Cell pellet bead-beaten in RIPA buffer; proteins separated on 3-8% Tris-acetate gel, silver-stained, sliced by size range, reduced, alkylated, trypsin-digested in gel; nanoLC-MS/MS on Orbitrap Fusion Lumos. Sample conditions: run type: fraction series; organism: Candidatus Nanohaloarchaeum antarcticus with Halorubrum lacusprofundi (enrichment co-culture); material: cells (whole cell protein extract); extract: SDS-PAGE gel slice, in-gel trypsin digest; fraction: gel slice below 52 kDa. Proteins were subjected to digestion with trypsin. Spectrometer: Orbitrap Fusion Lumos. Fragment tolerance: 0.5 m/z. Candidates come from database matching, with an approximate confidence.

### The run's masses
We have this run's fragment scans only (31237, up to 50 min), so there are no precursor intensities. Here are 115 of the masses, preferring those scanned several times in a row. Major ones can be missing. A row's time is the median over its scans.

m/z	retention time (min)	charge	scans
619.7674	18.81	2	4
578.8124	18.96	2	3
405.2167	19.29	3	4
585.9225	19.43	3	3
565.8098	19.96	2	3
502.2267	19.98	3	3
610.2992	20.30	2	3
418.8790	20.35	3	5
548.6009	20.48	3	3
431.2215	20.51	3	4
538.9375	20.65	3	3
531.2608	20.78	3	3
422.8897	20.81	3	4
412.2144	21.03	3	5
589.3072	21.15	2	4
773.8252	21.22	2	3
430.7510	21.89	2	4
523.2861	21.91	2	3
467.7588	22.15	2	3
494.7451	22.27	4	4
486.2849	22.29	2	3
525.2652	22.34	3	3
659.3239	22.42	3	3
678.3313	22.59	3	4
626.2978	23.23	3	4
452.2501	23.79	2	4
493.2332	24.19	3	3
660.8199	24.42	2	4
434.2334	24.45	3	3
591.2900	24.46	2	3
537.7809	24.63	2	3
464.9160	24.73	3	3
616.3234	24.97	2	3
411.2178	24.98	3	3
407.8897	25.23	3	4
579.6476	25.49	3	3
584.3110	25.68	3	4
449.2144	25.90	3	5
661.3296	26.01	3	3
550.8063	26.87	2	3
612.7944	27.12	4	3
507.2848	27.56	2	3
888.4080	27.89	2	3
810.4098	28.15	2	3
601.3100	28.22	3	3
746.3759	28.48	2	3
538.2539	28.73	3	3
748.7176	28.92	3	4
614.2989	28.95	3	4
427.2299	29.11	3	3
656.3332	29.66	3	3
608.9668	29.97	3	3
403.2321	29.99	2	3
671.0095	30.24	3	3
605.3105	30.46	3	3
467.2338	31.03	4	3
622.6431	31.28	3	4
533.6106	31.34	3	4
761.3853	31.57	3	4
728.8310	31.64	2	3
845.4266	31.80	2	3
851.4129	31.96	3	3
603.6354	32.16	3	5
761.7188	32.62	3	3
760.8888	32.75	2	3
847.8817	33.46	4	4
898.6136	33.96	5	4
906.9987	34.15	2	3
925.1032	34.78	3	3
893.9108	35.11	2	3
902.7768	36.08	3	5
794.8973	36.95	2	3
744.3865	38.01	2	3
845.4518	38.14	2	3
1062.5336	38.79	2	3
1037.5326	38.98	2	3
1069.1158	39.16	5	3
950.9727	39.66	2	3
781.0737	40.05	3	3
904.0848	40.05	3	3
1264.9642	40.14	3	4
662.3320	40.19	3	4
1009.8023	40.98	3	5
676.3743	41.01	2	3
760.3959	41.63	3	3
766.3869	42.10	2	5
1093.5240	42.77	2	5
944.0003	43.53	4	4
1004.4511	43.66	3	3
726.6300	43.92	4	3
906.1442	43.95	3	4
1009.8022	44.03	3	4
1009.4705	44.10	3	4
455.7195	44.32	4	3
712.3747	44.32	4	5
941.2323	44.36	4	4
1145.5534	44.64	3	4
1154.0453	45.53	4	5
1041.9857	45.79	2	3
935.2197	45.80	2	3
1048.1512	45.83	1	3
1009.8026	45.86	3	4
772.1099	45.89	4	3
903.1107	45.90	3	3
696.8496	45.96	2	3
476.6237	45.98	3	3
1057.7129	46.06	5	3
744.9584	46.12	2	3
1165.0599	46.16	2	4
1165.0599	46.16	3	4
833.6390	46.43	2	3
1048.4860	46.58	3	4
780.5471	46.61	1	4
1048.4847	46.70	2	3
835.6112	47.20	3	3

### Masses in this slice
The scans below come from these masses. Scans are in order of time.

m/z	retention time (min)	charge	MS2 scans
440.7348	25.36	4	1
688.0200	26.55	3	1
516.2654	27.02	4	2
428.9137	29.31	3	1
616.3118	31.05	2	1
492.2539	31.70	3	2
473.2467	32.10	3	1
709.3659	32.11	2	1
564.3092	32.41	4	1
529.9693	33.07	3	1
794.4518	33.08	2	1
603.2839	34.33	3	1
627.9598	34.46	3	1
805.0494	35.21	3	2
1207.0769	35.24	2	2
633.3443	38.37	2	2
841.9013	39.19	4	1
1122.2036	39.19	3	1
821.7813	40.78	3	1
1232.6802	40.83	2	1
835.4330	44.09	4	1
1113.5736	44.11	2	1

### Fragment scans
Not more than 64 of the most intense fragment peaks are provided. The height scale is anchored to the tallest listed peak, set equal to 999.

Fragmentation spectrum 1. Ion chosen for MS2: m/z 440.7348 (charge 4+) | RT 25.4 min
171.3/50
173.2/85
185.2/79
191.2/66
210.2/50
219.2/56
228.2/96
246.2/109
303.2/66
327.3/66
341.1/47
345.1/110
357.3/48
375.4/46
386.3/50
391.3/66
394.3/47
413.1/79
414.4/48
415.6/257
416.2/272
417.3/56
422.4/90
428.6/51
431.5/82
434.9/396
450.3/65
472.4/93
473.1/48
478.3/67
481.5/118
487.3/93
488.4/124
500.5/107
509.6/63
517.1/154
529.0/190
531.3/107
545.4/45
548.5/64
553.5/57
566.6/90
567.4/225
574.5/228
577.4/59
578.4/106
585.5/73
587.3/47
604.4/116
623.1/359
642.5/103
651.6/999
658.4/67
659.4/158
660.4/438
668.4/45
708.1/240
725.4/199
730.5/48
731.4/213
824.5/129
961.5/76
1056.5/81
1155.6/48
Best match: GSTVIGPDAHVGHGVEVK selected as M+1 (almost certain, 99%)
Fragment annotation:
- 651.6: y13++
- 434.9: y13+++
- 623.1: y12++
- 415.6: y12+++
- 708.1: y14++
- 574.5: y11++
- 725.4: y7
- 517.1: y10++
- 824.5: y8
- 481.5: y9++
- 345.1: b4 or y10+++
- 246.2: y2
- 531.3: y5
- 642.5: y13-H2O++
- 228.2: y2-H2O or b3-H2O
- 472.4: y9-H2O++ or y14+++
- 487.3: a6
- 173.2: b4++
- 961.5: y9
- 327.3: b4-H2O
- 357.3: y3-H2O
- 375.4: y3
- 668.4: y6

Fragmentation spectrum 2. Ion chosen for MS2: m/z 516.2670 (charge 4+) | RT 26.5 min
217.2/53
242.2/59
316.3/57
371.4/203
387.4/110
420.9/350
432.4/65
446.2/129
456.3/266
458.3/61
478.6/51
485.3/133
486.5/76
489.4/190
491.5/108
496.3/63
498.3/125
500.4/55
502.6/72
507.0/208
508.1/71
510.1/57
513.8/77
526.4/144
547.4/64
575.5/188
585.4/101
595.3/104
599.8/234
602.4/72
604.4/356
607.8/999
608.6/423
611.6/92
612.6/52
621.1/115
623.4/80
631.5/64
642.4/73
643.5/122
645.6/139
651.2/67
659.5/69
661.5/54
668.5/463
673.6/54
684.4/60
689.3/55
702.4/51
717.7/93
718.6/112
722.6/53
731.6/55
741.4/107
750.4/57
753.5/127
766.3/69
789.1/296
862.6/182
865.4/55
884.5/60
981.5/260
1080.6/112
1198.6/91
Best match: KLPFAAVHGDADVHDGGVTR (almost certain, 99%)
Fragment annotation:
- 607.8: y18+++
- 668.5: y13++
- 604.4: y6
- 420.9: y8++
- 789.1: y16++
- 599.8: y12++
- 371.4: y7++
- 489.4: y5
- 575.5: y17+++
- 862.6: y17++
- 526.4: y16+++
- 645.6: y19+++
- 446.2: y13+++
- 753.5: y15++
- 741.4: y7
- 717.7: y14++
- 1198.6: y12
- 513.8: y10++
- 432.4: y4
- 458.3: a4
- 242.2: b2
- 661.5: b13++

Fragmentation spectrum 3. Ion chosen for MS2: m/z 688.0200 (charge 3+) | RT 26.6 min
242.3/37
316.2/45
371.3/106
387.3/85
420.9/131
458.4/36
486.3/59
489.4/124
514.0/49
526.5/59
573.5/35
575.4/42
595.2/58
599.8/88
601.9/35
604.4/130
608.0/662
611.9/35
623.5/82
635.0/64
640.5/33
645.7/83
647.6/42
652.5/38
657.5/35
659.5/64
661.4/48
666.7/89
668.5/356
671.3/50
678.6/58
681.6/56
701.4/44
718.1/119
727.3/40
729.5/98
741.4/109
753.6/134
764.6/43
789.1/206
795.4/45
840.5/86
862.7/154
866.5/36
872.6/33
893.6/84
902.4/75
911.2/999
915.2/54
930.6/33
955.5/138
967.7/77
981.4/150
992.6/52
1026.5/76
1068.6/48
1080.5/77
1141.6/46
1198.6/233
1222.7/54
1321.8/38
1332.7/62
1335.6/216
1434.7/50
The same neutral mass as scan 2, in a different charge state and at about the same time. Shared peaks include scan 2's y12++, y13++, y14++, y15++, y16++, y17++, y18+++ and y19+++.
Best match: KLPFAAVHGDADVHDGGVTR (almost certain, 99%)
Fragment annotation:
- 911.2: y18++
- 608.0: y18+++
- 668.5: y13++
- 1198.6: y12
- 1335.6: y13
- 789.1: y16++
- 862.7: y17++
- 955.5: y9
- 753.6: y15++
- 420.9: y8++
- 604.4: y6
- 489.4: y5
- 718.1: y14++
- 741.4: y7
- 371.3: y7++
- 599.8: y12++
- 840.5: y8
- 893.6: a9
- 645.7: y19+++
- 967.7: y19++
- 1026.5: y10
- 659.5: y13-H2O++
- 486.3: b4
- 1222.7: b12
- 1434.7: y14
- 514.0: y10++
- 661.4: b13++
- 1141.6: y11
- 1321.8: b13
- 652.5: b13-H2O++
- 242.3: b2
- 458.4: a4
- 611.9: b12++

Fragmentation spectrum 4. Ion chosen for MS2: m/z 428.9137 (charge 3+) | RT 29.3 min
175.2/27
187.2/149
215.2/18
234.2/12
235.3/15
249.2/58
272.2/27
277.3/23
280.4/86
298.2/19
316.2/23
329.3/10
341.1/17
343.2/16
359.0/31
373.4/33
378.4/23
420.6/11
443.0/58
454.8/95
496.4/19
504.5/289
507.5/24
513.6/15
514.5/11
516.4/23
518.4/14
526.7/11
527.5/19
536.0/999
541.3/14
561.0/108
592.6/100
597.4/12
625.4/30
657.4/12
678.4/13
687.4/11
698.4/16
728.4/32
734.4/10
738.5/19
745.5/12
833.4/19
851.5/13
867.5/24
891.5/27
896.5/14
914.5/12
Best match: TIGEELLRPTR (almost certain, 98%)
Fragment annotation:
- 536.0: y9++
- 187.2: a2 or y3++
- 592.6: y10++
- 443.0: y7++
- 373.4: y3
- 175.2: y1
- 272.2: b3
- 507.5: y8++
- 867.5: y7-NH3
- 378.4: y6++

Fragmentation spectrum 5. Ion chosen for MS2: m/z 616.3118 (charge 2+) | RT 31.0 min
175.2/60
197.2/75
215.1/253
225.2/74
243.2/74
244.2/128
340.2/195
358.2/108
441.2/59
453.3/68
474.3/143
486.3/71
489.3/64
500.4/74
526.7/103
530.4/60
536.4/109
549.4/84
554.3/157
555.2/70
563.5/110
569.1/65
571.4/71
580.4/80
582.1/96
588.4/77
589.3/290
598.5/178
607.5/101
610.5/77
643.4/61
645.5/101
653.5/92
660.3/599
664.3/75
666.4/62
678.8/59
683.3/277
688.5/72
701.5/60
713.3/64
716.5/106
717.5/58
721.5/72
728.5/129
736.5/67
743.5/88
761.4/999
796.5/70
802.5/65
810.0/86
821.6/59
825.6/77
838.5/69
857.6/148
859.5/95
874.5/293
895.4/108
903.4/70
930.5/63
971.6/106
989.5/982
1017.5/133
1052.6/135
Best match: EIDLTADEIGR (almost certain, 99%)
Fragment annotation:
- 761.4: y7
- 989.5: y9
- 660.3: y6
- 874.5: y8
- 589.3: y5
- 215.1: a2 or y2-NH3
- 340.2: b3-H2O
- 554.3: b5-H2O
- 857.6: y8-NH3
- 474.3: y4
- 358.2: b3
- 971.6: y9-H2O
- 607.5: parent-H2O++
- 859.5: a8
- 743.5: y7-H2O
- 243.2: b2
- 225.2: b2-H2O
- 571.4: y5-H2O
- 555.2: b5-H2O M+1
- 453.3: b4-H2O
- 175.2: y1

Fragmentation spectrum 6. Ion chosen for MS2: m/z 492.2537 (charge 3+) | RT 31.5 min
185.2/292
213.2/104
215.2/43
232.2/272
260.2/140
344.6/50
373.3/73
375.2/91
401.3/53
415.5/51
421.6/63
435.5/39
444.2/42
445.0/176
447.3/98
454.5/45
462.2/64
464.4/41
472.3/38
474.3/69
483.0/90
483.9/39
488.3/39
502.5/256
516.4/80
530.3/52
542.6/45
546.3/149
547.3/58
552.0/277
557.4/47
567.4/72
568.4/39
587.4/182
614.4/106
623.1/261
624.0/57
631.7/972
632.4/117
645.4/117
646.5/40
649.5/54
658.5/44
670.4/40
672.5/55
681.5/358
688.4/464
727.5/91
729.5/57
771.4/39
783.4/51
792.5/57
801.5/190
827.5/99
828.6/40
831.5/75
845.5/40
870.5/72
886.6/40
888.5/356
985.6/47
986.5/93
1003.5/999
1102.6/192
Best match: IVC(+57.02)VDSLTAH(+57.02)FR (more likely than not, 65%)
Fragment annotation:
- 1003.5: y8
- 631.7: y10++
- 688.4: y5
- 681.5: y11++
- 888.5: y7 or b8
- 185.2: a2
- 552.0: y9++
- 502.5: y8++
- 1102.6: y9
- 801.5: y6
- 587.4: y4 or b5
- 445.0: y7++ or b8++
- 213.2: b2
- 986.5: y8-NH3
- 516.4: y3
- 373.3: b3
- 401.3: y6++
- 985.6: y8-H2O
- 670.4: y5-H2O
- 472.3: b4

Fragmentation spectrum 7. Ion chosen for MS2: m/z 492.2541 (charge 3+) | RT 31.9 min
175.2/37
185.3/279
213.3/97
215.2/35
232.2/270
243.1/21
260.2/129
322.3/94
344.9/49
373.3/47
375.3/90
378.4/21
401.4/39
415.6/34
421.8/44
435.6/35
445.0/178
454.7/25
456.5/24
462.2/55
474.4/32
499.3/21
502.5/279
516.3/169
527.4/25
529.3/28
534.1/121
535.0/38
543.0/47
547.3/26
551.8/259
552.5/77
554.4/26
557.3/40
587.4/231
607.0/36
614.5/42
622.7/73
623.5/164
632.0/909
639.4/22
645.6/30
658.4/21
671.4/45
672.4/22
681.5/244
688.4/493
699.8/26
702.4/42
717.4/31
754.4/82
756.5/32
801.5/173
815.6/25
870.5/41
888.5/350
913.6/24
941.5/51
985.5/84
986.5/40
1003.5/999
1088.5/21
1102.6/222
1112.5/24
Best match: IVC(+57.02)VDSLTAH(+57.02)FR (highly likely, 90%)
Fragment annotation:
- 1003.5: y8
- 632.0: y10++
- 688.4: y5
- 888.5: y7 or b8
- 185.3: a2
- 502.5: y8++
- 551.8: y9++
- 681.5: y11++
- 587.4: y4
- 1102.6: y9
- 445.0: y7++ or b8++
- 801.5: y6
- 516.3: y3
- 213.3: b2
- 322.3: y2
- 985.5: y8-H2O
- 941.5: b9-H2O
- 373.3: b3
- 671.4: y5-NH3
- 401.4: y6++
- 175.2: y1
- 499.3: y3-NH3

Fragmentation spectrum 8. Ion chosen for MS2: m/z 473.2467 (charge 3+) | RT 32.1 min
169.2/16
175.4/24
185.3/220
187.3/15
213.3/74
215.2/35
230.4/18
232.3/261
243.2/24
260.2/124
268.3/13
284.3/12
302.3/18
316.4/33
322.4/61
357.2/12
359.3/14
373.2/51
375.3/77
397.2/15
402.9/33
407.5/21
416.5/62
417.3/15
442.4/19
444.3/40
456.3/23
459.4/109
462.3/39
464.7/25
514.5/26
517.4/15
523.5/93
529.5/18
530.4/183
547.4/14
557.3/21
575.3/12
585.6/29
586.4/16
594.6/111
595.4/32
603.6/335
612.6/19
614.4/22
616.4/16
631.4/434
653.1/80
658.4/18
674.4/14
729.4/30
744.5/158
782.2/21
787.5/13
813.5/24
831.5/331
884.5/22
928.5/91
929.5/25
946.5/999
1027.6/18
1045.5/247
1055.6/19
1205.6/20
Against scan 7, this peptide measures about 57.02 Da lighter. Recurring here: that scan's b2, b3, y1 and y2. Shifted by that mass: that scan's y3 to 459.4, y4 to 530.4, y5 to 631.4, y6 to 744.5, y8 to 946.5.
Best match: IVC(+57.02)VDSLTAHFR (almost certain, 99%)
Fragment annotation:
- 946.5: y8
- 631.4: y5
- 603.6: y10++
- 831.5: y7
- 1045.5: y9
- 185.3: a2
- 530.4: y4
- 744.5: y6
- 594.6: y10-H2O++
- 459.4: y3
- 523.5: y9++
- 928.5: y8-H2O
- 653.1: y11++
- 213.3: b2
- 416.5: y7++
- 322.4: y2
- 373.2: b3
- 402.9: y10+++
- 514.5: y9-H2O++
- 929.5: y8-H2O M+1
- 175.4: y1
- 813.5: y7-H2O
- 614.4: y5-NH3
- 1205.6: y10
- 674.4: b6
- 787.5: b7

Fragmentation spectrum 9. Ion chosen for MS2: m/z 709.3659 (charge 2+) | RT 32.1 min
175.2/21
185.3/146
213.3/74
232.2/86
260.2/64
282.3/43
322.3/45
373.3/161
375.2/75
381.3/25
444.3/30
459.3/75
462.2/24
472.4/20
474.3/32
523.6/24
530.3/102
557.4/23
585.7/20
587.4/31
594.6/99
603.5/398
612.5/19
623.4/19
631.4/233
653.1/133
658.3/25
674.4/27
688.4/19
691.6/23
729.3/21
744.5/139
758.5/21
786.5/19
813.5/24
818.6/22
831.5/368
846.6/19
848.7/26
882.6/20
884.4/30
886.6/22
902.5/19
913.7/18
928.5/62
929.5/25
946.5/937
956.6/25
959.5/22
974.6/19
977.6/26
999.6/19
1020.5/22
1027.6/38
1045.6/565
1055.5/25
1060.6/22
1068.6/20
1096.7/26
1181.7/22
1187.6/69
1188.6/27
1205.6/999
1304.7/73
Same neutral mass as scan 8, at another charge and at about the same time. Shared peaks include scan 8's y6, y7, y8, y9, y9++, y10, y10++ and y11++.
Best match: IVC(+57.02)VDSLTAHFR (almost certain, 99%)
Fragment annotation:
- 1205.6: y10
- 946.5: y8
- 1045.6: y9
- 603.5: y10++
- 831.5: y7
- 631.4: y5
- 373.3: b3
- 185.3: a2
- 744.5: y6
- 653.1: y11++
- 530.3: y4
- 594.6: y10-H2O++
- 459.3: y3
- 213.3: b2
- 1304.7: y11
- 1187.6: y10-H2O
- 928.5: y8-H2O
- 322.3: y2
- 1027.6: y9-H2O
- 587.4: b5
- 444.3: a4
- 674.4: b6
- 1096.7: b10
- 523.6: y9++
- 813.5: y7-H2O
- 959.5: b9
- 175.2: y1
- 472.4: b4

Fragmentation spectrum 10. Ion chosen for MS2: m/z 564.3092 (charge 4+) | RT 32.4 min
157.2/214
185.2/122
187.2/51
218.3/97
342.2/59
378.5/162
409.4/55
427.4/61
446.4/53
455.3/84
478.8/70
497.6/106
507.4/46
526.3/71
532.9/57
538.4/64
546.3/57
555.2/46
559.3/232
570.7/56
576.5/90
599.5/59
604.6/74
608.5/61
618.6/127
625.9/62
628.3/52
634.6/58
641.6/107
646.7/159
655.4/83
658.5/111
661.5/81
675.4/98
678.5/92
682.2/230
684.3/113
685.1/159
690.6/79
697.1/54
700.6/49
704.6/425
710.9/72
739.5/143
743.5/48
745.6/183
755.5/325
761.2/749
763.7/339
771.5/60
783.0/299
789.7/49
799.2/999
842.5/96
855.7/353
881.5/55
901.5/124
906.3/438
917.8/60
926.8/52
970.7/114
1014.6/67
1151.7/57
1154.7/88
Best match: ALEETIAYAHGKDVPVLLDAK selected as M+1 (almost certain, 99%)
Fragment annotation:
- 799.2: y15++
- 906.3: y17++
- 855.7: y16++
- 763.7: y14++
- 755.5: y7
- 559.3: y5
- 682.2: y13++
- 157.2: a2
- 378.5: y7++
- 646.7: y12++
- 185.2: b2
- 970.7: y18++
- 658.5: y6
- 218.3: y2
- 1154.7: y11
- 455.3: y13+++
- 526.3: b5-H2O
- 446.4: y4

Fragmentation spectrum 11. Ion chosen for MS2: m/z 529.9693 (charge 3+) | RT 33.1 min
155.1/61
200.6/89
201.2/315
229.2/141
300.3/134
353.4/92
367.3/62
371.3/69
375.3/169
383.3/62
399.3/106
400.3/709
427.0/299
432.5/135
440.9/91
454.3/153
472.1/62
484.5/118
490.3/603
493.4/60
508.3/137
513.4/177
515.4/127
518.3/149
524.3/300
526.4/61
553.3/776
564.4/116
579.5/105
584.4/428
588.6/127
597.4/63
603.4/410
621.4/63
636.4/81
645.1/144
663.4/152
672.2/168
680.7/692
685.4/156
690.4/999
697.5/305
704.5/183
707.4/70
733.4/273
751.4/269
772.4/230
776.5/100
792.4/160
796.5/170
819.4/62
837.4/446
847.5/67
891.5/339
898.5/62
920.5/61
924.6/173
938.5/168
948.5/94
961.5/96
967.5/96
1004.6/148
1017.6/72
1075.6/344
Best match: DLAINHQVLALPAGR (almost certain, 99%)
Fragment annotation:
- 400.3: y4
- 680.7: y13++
- 584.4: y6
- 1075.6: b10
- 891.5: b8
- 201.2: a2
- 697.5: y7
- 524.3: parent-H2O+++
- 513.4: y5
- 924.6: y9
- 796.5: y8
- 792.4: b7
- 1004.6: b9
- 645.1: y12++
- 229.2: b2
- 300.3: b3
- 588.6: y11++
- 636.4: a6 or y12-NH3++
- 707.4: b14++
- 383.3: y4-NH3

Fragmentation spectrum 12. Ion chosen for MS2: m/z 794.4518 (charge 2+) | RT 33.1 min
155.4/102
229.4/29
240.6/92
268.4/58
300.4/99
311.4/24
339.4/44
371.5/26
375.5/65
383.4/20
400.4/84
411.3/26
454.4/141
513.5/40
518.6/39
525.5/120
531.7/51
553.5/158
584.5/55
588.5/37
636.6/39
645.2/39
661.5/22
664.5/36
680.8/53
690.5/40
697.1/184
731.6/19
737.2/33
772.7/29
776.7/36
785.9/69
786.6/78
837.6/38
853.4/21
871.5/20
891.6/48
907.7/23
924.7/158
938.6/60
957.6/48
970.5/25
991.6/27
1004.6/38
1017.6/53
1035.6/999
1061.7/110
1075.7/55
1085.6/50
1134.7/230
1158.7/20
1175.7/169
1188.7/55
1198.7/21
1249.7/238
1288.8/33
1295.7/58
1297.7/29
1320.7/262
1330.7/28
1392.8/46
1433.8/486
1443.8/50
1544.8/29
Same neutral mass as scan 11, at another charge and at about the same time. Recurring here: scan 11's b8, b9, b10, y4, y5, y6, y9 and y11++.
Best match: DLAINHQVLALPAGR (almost certain, 99%)
Fragment annotation:
- 1175.7: y11
- 924.7: y9
- 1061.7: y10
- 300.4: b3
- 400.4: y4
- 1075.7: b10
- 584.5: y6
- 1188.7: b11
- 891.6: b8
- 513.5: y5
- 1004.6: b9
- 588.5: y11++
- 664.5: b6
- 1288.8: y12
- 737.2: y14++
- 229.4: b2
- 907.7: y9-NH3
- 383.4: y4-NH3
- 1158.7: y11-NH3

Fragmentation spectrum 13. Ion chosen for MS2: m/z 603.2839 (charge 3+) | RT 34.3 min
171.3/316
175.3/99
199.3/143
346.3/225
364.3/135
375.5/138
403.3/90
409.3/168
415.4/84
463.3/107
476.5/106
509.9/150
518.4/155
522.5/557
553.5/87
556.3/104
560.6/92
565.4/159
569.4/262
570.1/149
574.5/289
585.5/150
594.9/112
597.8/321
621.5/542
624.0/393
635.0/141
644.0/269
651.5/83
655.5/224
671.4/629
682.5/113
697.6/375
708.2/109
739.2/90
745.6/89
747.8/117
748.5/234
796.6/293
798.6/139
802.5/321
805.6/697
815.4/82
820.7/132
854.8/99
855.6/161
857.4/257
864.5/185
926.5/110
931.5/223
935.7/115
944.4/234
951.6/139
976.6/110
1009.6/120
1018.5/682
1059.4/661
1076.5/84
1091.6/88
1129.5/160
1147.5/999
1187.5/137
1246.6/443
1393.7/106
Best match: VVDTFVESEFHDLDR (highly likely, 90%)
Fragment annotation:
- 1147.5: y9
- 805.6: y13++
- 1018.5: y8
- 1246.6: y10
- 624.0: y10++
- 697.6: y11++
- 802.5: y6
- 171.3: a2
- 574.5: y9++
- 655.5: y5
- 931.5: y7
- 1129.5: y9-H2O
- 565.4: y9-H2O++
- 518.4: y4
- 509.9: y8++
- 747.8: y12++
- 1393.7: y11
- 854.8: y14++
- 175.3: y1
- 403.3: y3
- 415.4: b4

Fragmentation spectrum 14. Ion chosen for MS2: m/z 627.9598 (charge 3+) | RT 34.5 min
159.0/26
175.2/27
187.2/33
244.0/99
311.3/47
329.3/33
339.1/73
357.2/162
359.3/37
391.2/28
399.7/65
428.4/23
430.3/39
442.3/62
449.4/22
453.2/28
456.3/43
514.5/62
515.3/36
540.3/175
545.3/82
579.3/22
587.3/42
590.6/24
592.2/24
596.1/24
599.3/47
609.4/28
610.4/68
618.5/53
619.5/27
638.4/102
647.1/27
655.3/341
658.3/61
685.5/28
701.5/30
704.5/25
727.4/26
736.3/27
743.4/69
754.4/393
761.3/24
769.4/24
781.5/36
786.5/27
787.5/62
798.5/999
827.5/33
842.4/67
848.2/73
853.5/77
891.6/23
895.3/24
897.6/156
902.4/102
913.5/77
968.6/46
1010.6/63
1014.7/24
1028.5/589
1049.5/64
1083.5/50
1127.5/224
Best match: DAVRPVC(+57.02)DDVVDSMFR selected as M+1 (almost certain, 99%)
Fragment annotation:
- 798.5: b7 or y13++
- 1028.5: b9
- 754.4: y6
- 655.3: y5
- 1127.5: b10
- 540.3: y4
- 638.4: b6
- 913.5: b8
- 853.5: y7
- 442.3: b4
- 1083.5: y9
- 968.6: y8
- 781.5: b7-NH3
- 187.2: b2
- 453.2: y3
- 175.2: y1
- 159.0: a2

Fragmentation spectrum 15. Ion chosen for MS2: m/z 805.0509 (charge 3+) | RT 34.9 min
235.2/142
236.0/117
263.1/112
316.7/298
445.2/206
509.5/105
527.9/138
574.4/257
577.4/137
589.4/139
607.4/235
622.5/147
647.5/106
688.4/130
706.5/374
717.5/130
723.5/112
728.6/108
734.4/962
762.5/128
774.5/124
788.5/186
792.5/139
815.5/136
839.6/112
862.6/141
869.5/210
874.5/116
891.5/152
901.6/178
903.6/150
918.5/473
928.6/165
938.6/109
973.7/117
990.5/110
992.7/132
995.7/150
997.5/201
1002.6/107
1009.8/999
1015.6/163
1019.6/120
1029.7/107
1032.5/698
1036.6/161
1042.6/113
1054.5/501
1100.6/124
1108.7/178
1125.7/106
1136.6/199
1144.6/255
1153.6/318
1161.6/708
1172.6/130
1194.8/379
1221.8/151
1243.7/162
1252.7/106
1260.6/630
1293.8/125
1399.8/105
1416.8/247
Best match: YVESQVYQGVVENIAC(+57.02)EQAAR (almost certain, 99%)
Fragment annotation:
- 734.4: y6
- 1161.6: y10
- 1032.5: y9
- 1260.6: y11
- 1054.5: b9
- 918.5: y8
- 706.5: b6
- 1153.6: b10
- 574.4: y5
- 1144.6: y10-NH3
- 1416.8: y13
- 607.4: b5
- 869.5: b7
- 445.2: y4
- 997.5: b8
- 1136.6: b10-NH3
- 1243.7: y11-NH3
- 1036.6: b9-H2O
- 235.2: a2
- 589.4: b5-H2O
- 577.4: b10++
- 688.4: b6-H2O
- 263.1: b2
- 1125.7: y20++
- 1252.7: b11
- 1399.8: y13-NH3

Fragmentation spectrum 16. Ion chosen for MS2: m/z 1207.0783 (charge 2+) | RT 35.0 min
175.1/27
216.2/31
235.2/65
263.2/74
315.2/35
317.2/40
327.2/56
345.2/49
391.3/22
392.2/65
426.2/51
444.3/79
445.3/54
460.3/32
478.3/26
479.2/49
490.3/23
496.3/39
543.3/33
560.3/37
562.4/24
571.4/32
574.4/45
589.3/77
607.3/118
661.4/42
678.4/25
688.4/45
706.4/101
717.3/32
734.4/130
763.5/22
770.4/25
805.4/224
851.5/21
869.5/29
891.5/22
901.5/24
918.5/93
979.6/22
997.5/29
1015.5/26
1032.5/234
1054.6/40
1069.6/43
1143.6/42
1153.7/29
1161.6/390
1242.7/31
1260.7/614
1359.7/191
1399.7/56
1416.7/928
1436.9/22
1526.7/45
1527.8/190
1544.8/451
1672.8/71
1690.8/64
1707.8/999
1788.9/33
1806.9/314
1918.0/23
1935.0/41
Same neutral mass as scan 15, at another charge and at about the same time. Recurring here: scan 15's y4, y5, y6, y8, y9, y10, y11 and y13.
Best match: YVESQVYQGVVENIAC(+57.02)EQAAR (almost certain, 99%)
Fragment annotation:
- 1707.8: y15
- 1416.7: y13
- 1260.7: y11
- 1544.8: y14
- 1161.6: y10
- 1806.9: y16
- 1032.5: y9
- 805.4: y7
- 1359.7: y12
- 1527.8: y14-NH3
- 734.4: y6
- 607.3: b5
- 706.4: b6
- 918.5: y8
- 589.3: b5-H2O
- 263.2: b2
- 235.2: a2
- 392.2: b3
- 1690.8: y15-NH3
- 1399.7: y13-NH3
- 445.3: y4
- 479.2: b4
- 1526.7: y14-H2O
- 574.4: y5
- 688.4: b6-H2O
- 1143.6: y10-H2O
- 1935.0: y17
- 317.2: y3
- 1054.6: b9
- 1788.9: y16-H2O
- 717.3: y6-NH3
- 1242.7: y11-H2O
- 869.5: b7
- 1153.7: b10
- 997.5: b8
- 175.1: y1
- 1015.5: y9-NH3
- 678.4: a6
- 901.5: y8-NH3
- 1918.0: y17-NH3
- 979.6: b8-H2O
- 851.5: b7-H2O

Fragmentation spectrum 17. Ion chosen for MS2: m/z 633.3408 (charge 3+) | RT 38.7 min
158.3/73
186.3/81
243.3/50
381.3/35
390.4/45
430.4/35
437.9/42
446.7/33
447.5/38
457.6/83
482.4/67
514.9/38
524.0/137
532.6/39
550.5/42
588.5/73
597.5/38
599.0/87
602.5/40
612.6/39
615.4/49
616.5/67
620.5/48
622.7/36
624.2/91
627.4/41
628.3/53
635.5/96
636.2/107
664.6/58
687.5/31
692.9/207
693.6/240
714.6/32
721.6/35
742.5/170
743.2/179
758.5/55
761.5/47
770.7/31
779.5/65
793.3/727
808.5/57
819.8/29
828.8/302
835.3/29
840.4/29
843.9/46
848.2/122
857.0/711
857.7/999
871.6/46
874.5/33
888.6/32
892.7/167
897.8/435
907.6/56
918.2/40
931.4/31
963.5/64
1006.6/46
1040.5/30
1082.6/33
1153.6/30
Best match: NAGATVDAVADRVVEAIAR (almost certain, 99%)
Fragment annotation:
- 793.3: y15++
- 857.0: y17++
- 828.8: y16++
- 692.9: y13++
- 742.5: y14++
- 892.7: y18++
- 848.2: y17-H2O++
- 635.5: y12++
- 457.6: y8++
- 186.3: b2
- 243.3: b3
- 550.5: y10++
- 514.9: y9++
- 430.4: y4

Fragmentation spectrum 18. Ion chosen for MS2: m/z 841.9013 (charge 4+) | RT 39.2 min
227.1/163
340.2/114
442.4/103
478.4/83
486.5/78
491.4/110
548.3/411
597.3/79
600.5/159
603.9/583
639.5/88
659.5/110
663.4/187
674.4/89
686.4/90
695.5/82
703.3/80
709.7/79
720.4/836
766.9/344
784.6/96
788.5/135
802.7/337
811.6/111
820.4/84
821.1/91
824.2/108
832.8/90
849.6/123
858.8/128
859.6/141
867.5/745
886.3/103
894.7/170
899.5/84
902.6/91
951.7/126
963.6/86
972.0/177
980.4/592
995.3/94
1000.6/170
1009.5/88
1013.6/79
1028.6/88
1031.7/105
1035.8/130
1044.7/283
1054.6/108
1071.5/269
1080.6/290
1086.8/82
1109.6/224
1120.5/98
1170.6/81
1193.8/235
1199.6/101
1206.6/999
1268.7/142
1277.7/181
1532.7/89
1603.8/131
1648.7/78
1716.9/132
Best match: HKGEYANTVAQFADAIANGEAPELFGDGSQTR (almost certain, 99%)
Fragment annotation:
- 1206.6: y11
- 720.4: y7
- 867.5: y8
- 980.4: y9 or b19++
- 603.9: y11++
- 548.3: y5
- 766.9: b14++
- 802.7: b15++
- 1044.7: b20++
- 1071.5: b10
- 1109.6: y10
- 663.4: y6
- 1277.7: y12
- 1000.6: b9
- 894.7: b17++
- 600.5: b11++
- 1716.9: b16
- 1603.8: b15
- 1035.8: b20-H2O++
- 858.8: b16++
- 951.7: b18++
- 491.4: y4
- 1054.6: b10-NH3
- 1199.6: b11
- 686.4: b6
- 1532.7: b14
- 639.5: y12++
- 703.3: y7-NH3
- 597.3: b5-H2O
- 709.7: b13++
- 1648.7: y16

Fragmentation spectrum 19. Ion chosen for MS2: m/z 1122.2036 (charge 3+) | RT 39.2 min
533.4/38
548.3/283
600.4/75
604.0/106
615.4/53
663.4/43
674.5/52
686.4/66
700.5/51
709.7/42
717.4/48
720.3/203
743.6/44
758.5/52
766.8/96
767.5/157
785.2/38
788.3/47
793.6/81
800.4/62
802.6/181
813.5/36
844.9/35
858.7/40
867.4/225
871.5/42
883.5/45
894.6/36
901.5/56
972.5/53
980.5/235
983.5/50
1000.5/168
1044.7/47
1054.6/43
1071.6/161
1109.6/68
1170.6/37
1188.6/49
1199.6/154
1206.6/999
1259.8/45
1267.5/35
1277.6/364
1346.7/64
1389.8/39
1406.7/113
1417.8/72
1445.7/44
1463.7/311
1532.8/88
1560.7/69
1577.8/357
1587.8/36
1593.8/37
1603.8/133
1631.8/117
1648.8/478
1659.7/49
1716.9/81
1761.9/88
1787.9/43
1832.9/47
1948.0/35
The same neutral mass as scan 18, in a different charge state and at about the same time. Shared peaks include scan 18's y6, y7, y8, y10, y11, y11++, y12 and y16.
Best match: HKGEYANTVAQFADAIANGEAPELFGDGSQTR (almost certain, 99%)
Fragment annotation:
- 1206.6: y11
- 1648.8: y16
- 1277.6: y12
- 1577.8: y15
- 1463.7: y14
- 548.3: y5
- 980.5: y9
- 867.4: y8
- 720.3: y7
- 802.6: b15++
- 1000.5: b9
- 1071.6: b10
- 1199.6: b11
- 1603.8: b15
- 1631.8: y16-NH3
- 1406.7: y13
- 604.0: y11++
- 766.8: b14++
- 1532.8: b14
- 1761.9: y17
- 793.6: b15-H2O++
- 1716.9: b16
- 600.4: b11++
- 1417.8: b13
- 1560.7: y15-NH3
- 1109.6: y10
- 686.4: b6
- 1346.7: b12
- 800.4: b7
- 901.5: b8
- 972.5: a9
- 615.4: b5
- 983.5: b9-NH3
- 1188.6: y11-H2O
- 1832.9: y18
- 1044.7: b20++
- 883.5: b8-H2O
- 1445.7: y14-H2O
- 1787.9: b17
- 1054.6: b10-NH3
- 663.4: y6
- 894.6: b17++
- 1948.0: y19

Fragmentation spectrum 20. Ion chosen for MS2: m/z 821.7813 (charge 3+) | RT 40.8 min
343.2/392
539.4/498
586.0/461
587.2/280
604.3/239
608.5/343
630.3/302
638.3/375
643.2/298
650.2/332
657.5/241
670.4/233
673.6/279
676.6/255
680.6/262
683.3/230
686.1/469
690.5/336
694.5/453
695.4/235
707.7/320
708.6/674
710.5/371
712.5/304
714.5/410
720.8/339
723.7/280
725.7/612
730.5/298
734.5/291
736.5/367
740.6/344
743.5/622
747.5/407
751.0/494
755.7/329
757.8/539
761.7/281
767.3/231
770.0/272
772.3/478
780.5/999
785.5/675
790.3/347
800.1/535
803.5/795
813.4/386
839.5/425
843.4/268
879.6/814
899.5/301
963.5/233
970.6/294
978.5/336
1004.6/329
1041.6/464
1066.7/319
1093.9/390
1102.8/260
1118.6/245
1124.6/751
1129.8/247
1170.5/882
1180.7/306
Best match: LKAGEDDAVAAEISDVVAAVPVPVK (almost certain, 99%)
Fragment annotation:
- 780.5: y8
- 1170.5: b12
- 879.6: y9
- 743.5: b15++
- 539.4: y5
- 686.1: b14++
- 1041.6: b11
- 586.0: b12++
- 747.5: y15++
- 343.2: y3
- 1093.9: y11
- 638.3: y6
- 978.5: y10
- 1180.7: y12
- 899.5: b9
- 970.6: b10
- 734.5: b15-H2O++
- 963.5: b20++

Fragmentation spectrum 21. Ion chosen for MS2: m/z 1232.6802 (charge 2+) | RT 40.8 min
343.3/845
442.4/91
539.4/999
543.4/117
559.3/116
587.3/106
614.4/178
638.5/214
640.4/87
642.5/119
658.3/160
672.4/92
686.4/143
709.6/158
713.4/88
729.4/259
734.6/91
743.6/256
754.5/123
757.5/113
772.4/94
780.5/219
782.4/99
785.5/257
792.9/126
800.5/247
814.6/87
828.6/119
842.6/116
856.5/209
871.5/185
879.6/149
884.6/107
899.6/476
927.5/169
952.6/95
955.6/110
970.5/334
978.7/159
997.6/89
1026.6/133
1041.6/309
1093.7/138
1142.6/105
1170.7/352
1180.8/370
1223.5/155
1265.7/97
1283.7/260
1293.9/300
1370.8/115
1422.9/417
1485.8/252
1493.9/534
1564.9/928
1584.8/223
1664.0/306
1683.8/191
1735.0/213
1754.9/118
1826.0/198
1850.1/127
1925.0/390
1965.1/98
Best match: LKAGEDDAVAAEISDVVAAVPVPVK selected as M+1 (highly likely, 90%)
Fragment annotation:
- 539.4: y5
- 1564.9: y16
- 343.3: y3
- 1493.9: y15
- 899.6: b9
- 1422.9: y14
- 1925.0: b20
- 1180.8: y12
- 1170.7: b12
- 970.5: b10
- 1041.6: b11
- 1664.0: y17
- 1293.9: y13
- 1283.7: b13
- 729.4: b7
- 743.6: b15++
- 1485.8: b15
- 800.5: b8
- 1584.8: b16
- 780.5: y8
- 638.5: y6
- 1735.0: y18
- 1826.0: b19
- 1683.8: b17
- 871.5: a9
- 614.4: b6
- 978.7: y10
- 709.6: y7
- 1223.5: parent-H2O++
- 879.6: y9
- 1093.7: y11
- 1850.1: y19
- 792.9: b16++
- 642.5: b13++
- 1754.9: b18
- 842.6: b17++
- 1370.8: b14
- 782.4: b8-H2O
- 1965.1: y20
- 1265.7: b13-H2O
- 952.6: b10-H2O
- 772.4: a8
- 442.4: y4

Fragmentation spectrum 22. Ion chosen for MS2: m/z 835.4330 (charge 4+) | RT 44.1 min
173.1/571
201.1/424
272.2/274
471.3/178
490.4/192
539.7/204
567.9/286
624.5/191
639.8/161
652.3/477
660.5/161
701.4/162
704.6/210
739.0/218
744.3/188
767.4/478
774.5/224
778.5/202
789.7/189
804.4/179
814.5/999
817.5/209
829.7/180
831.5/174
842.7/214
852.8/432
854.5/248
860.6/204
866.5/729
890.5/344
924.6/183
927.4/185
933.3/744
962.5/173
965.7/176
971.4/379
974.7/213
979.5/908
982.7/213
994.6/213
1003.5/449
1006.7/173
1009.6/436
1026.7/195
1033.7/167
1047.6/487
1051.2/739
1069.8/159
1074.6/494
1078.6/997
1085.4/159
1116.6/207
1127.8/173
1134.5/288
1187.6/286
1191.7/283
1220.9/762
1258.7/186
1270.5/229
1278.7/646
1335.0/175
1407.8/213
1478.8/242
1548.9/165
Best match: TVLDLELDPIEHVSDLAAESIVLVDHNEPR (almost certain, 99%)
Fragment annotation:
- 814.5: y22+++
- 1078.6: y9
- 979.5: y8
- 1220.9: y22++
- 933.3: y17++ or y25+++
- 1051.2: y19++
- 866.5: y7
- 1278.7: y11
- 173.1: a2
- 1074.6: b20++
- 767.4: y6
- 652.3: y5
- 1009.6: y27+++
- 852.8: y23+++
- 201.1: b2
- 890.5: y24+++
- 1191.7: y10
- 272.2: y2
- 1478.8: y13
- 982.7: y18++
- 1407.8: y12
- 704.6: y12++
- 490.4: y8++
- 744.3: y20+++
- 1335.0: y24++
- 962.5: y8-NH3
- 701.4: y19+++
- 639.8: y11++

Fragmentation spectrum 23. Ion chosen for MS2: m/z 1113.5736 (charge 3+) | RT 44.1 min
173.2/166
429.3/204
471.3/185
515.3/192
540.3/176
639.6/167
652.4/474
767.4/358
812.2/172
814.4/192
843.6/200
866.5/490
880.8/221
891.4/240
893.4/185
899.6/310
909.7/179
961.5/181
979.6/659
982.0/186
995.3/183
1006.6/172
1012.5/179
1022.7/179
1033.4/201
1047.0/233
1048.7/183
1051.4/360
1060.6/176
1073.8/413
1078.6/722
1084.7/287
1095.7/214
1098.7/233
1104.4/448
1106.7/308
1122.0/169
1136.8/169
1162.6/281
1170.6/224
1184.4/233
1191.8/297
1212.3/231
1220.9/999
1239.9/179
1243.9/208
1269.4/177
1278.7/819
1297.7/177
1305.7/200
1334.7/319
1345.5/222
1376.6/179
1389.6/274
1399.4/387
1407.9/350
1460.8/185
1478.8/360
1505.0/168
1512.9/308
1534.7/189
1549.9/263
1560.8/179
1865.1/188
Same neutral mass as scan 22, in a different charge state and at about the same time. The peaks in common include scan 22's y10, y11, y12, y13, y19++, y22++, y22+++ and y24++.
Best match: TVLDLELDPIEHVSDLAAESIVLVDHNEPR (almost certain, 99%)
Fragment annotation:
- 1220.9: y22++
- 1278.7: y11
- 1078.6: y9
- 979.6: y8
- 866.5: y7
- 652.4: y5
- 1399.4: y25++
- 1051.4: y19++
- 1478.8: y13
- 767.4: y6
- 1407.9: y12
- 1334.7: y24++
- 899.6: b8
- 1106.7: y20-H2O++
- 1191.8: y10
- 1549.9: y14
- 1047.0: y28+++
- 429.3: b4
- 814.4: y22+++
- 515.3: y4
- 1534.7: b28++
- 1865.1: y17
- 1460.8: y13-H2O or b27-H2O++
- 1560.8: y28-H2O++
- 1269.4: y23-H2O++
- 1060.6: y9-H2O
- 173.2: a2

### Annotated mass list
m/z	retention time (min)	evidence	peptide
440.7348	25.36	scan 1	GSTVIGPDAHVGHGVEVK selected as M+1
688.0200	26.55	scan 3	KLPFAAVHGDADVHDGGVTR
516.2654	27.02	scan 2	KLPFAAVHGDADVHDGGVTR
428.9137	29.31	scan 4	TIGEELLRPTR
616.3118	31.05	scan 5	EIDLTADEIGR
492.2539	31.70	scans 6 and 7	IVC(+57.02)VDSLTAH(+57.02)FR
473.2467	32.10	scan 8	IVC(+57.02)VDSLTAHFR
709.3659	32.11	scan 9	IVC(+57.02)VDSLTAHFR
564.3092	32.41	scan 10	ALEETIAYAHGKDVPVLLDAK selected as M+1
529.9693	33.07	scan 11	DLAINHQVLALPAGR
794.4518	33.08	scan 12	DLAINHQVLALPAGR
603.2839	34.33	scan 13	VVDTFVESEFHDLDR
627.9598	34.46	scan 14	DAVRPVC(+57.02)DDVVDSMFR selected as M+1
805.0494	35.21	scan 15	YVESQVYQGVVENIAC(+57.02)EQAAR
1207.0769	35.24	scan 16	YVESQVYQGVVENIAC(+57.02)EQAAR
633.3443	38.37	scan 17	NAGATVDAVADRVVEAIAR
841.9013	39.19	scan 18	HKGEYANTVAQFADAIANGEAPELFGDGSQTR
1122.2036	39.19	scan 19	HKGEYANTVAQFADAIANGEAPELFGDGSQTR
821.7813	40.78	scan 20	LKAGEDDAVAAEISDVVAAVPVPVK
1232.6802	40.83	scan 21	LKAGEDDAVAAEISDVVAAVPVPVK selected as M+1
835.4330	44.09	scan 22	TVLDLELDPIEHVSDLAAESIVLVDHNEPR
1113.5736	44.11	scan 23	TVLDLELDPIEHVSDLAAESIVLVDHNEPR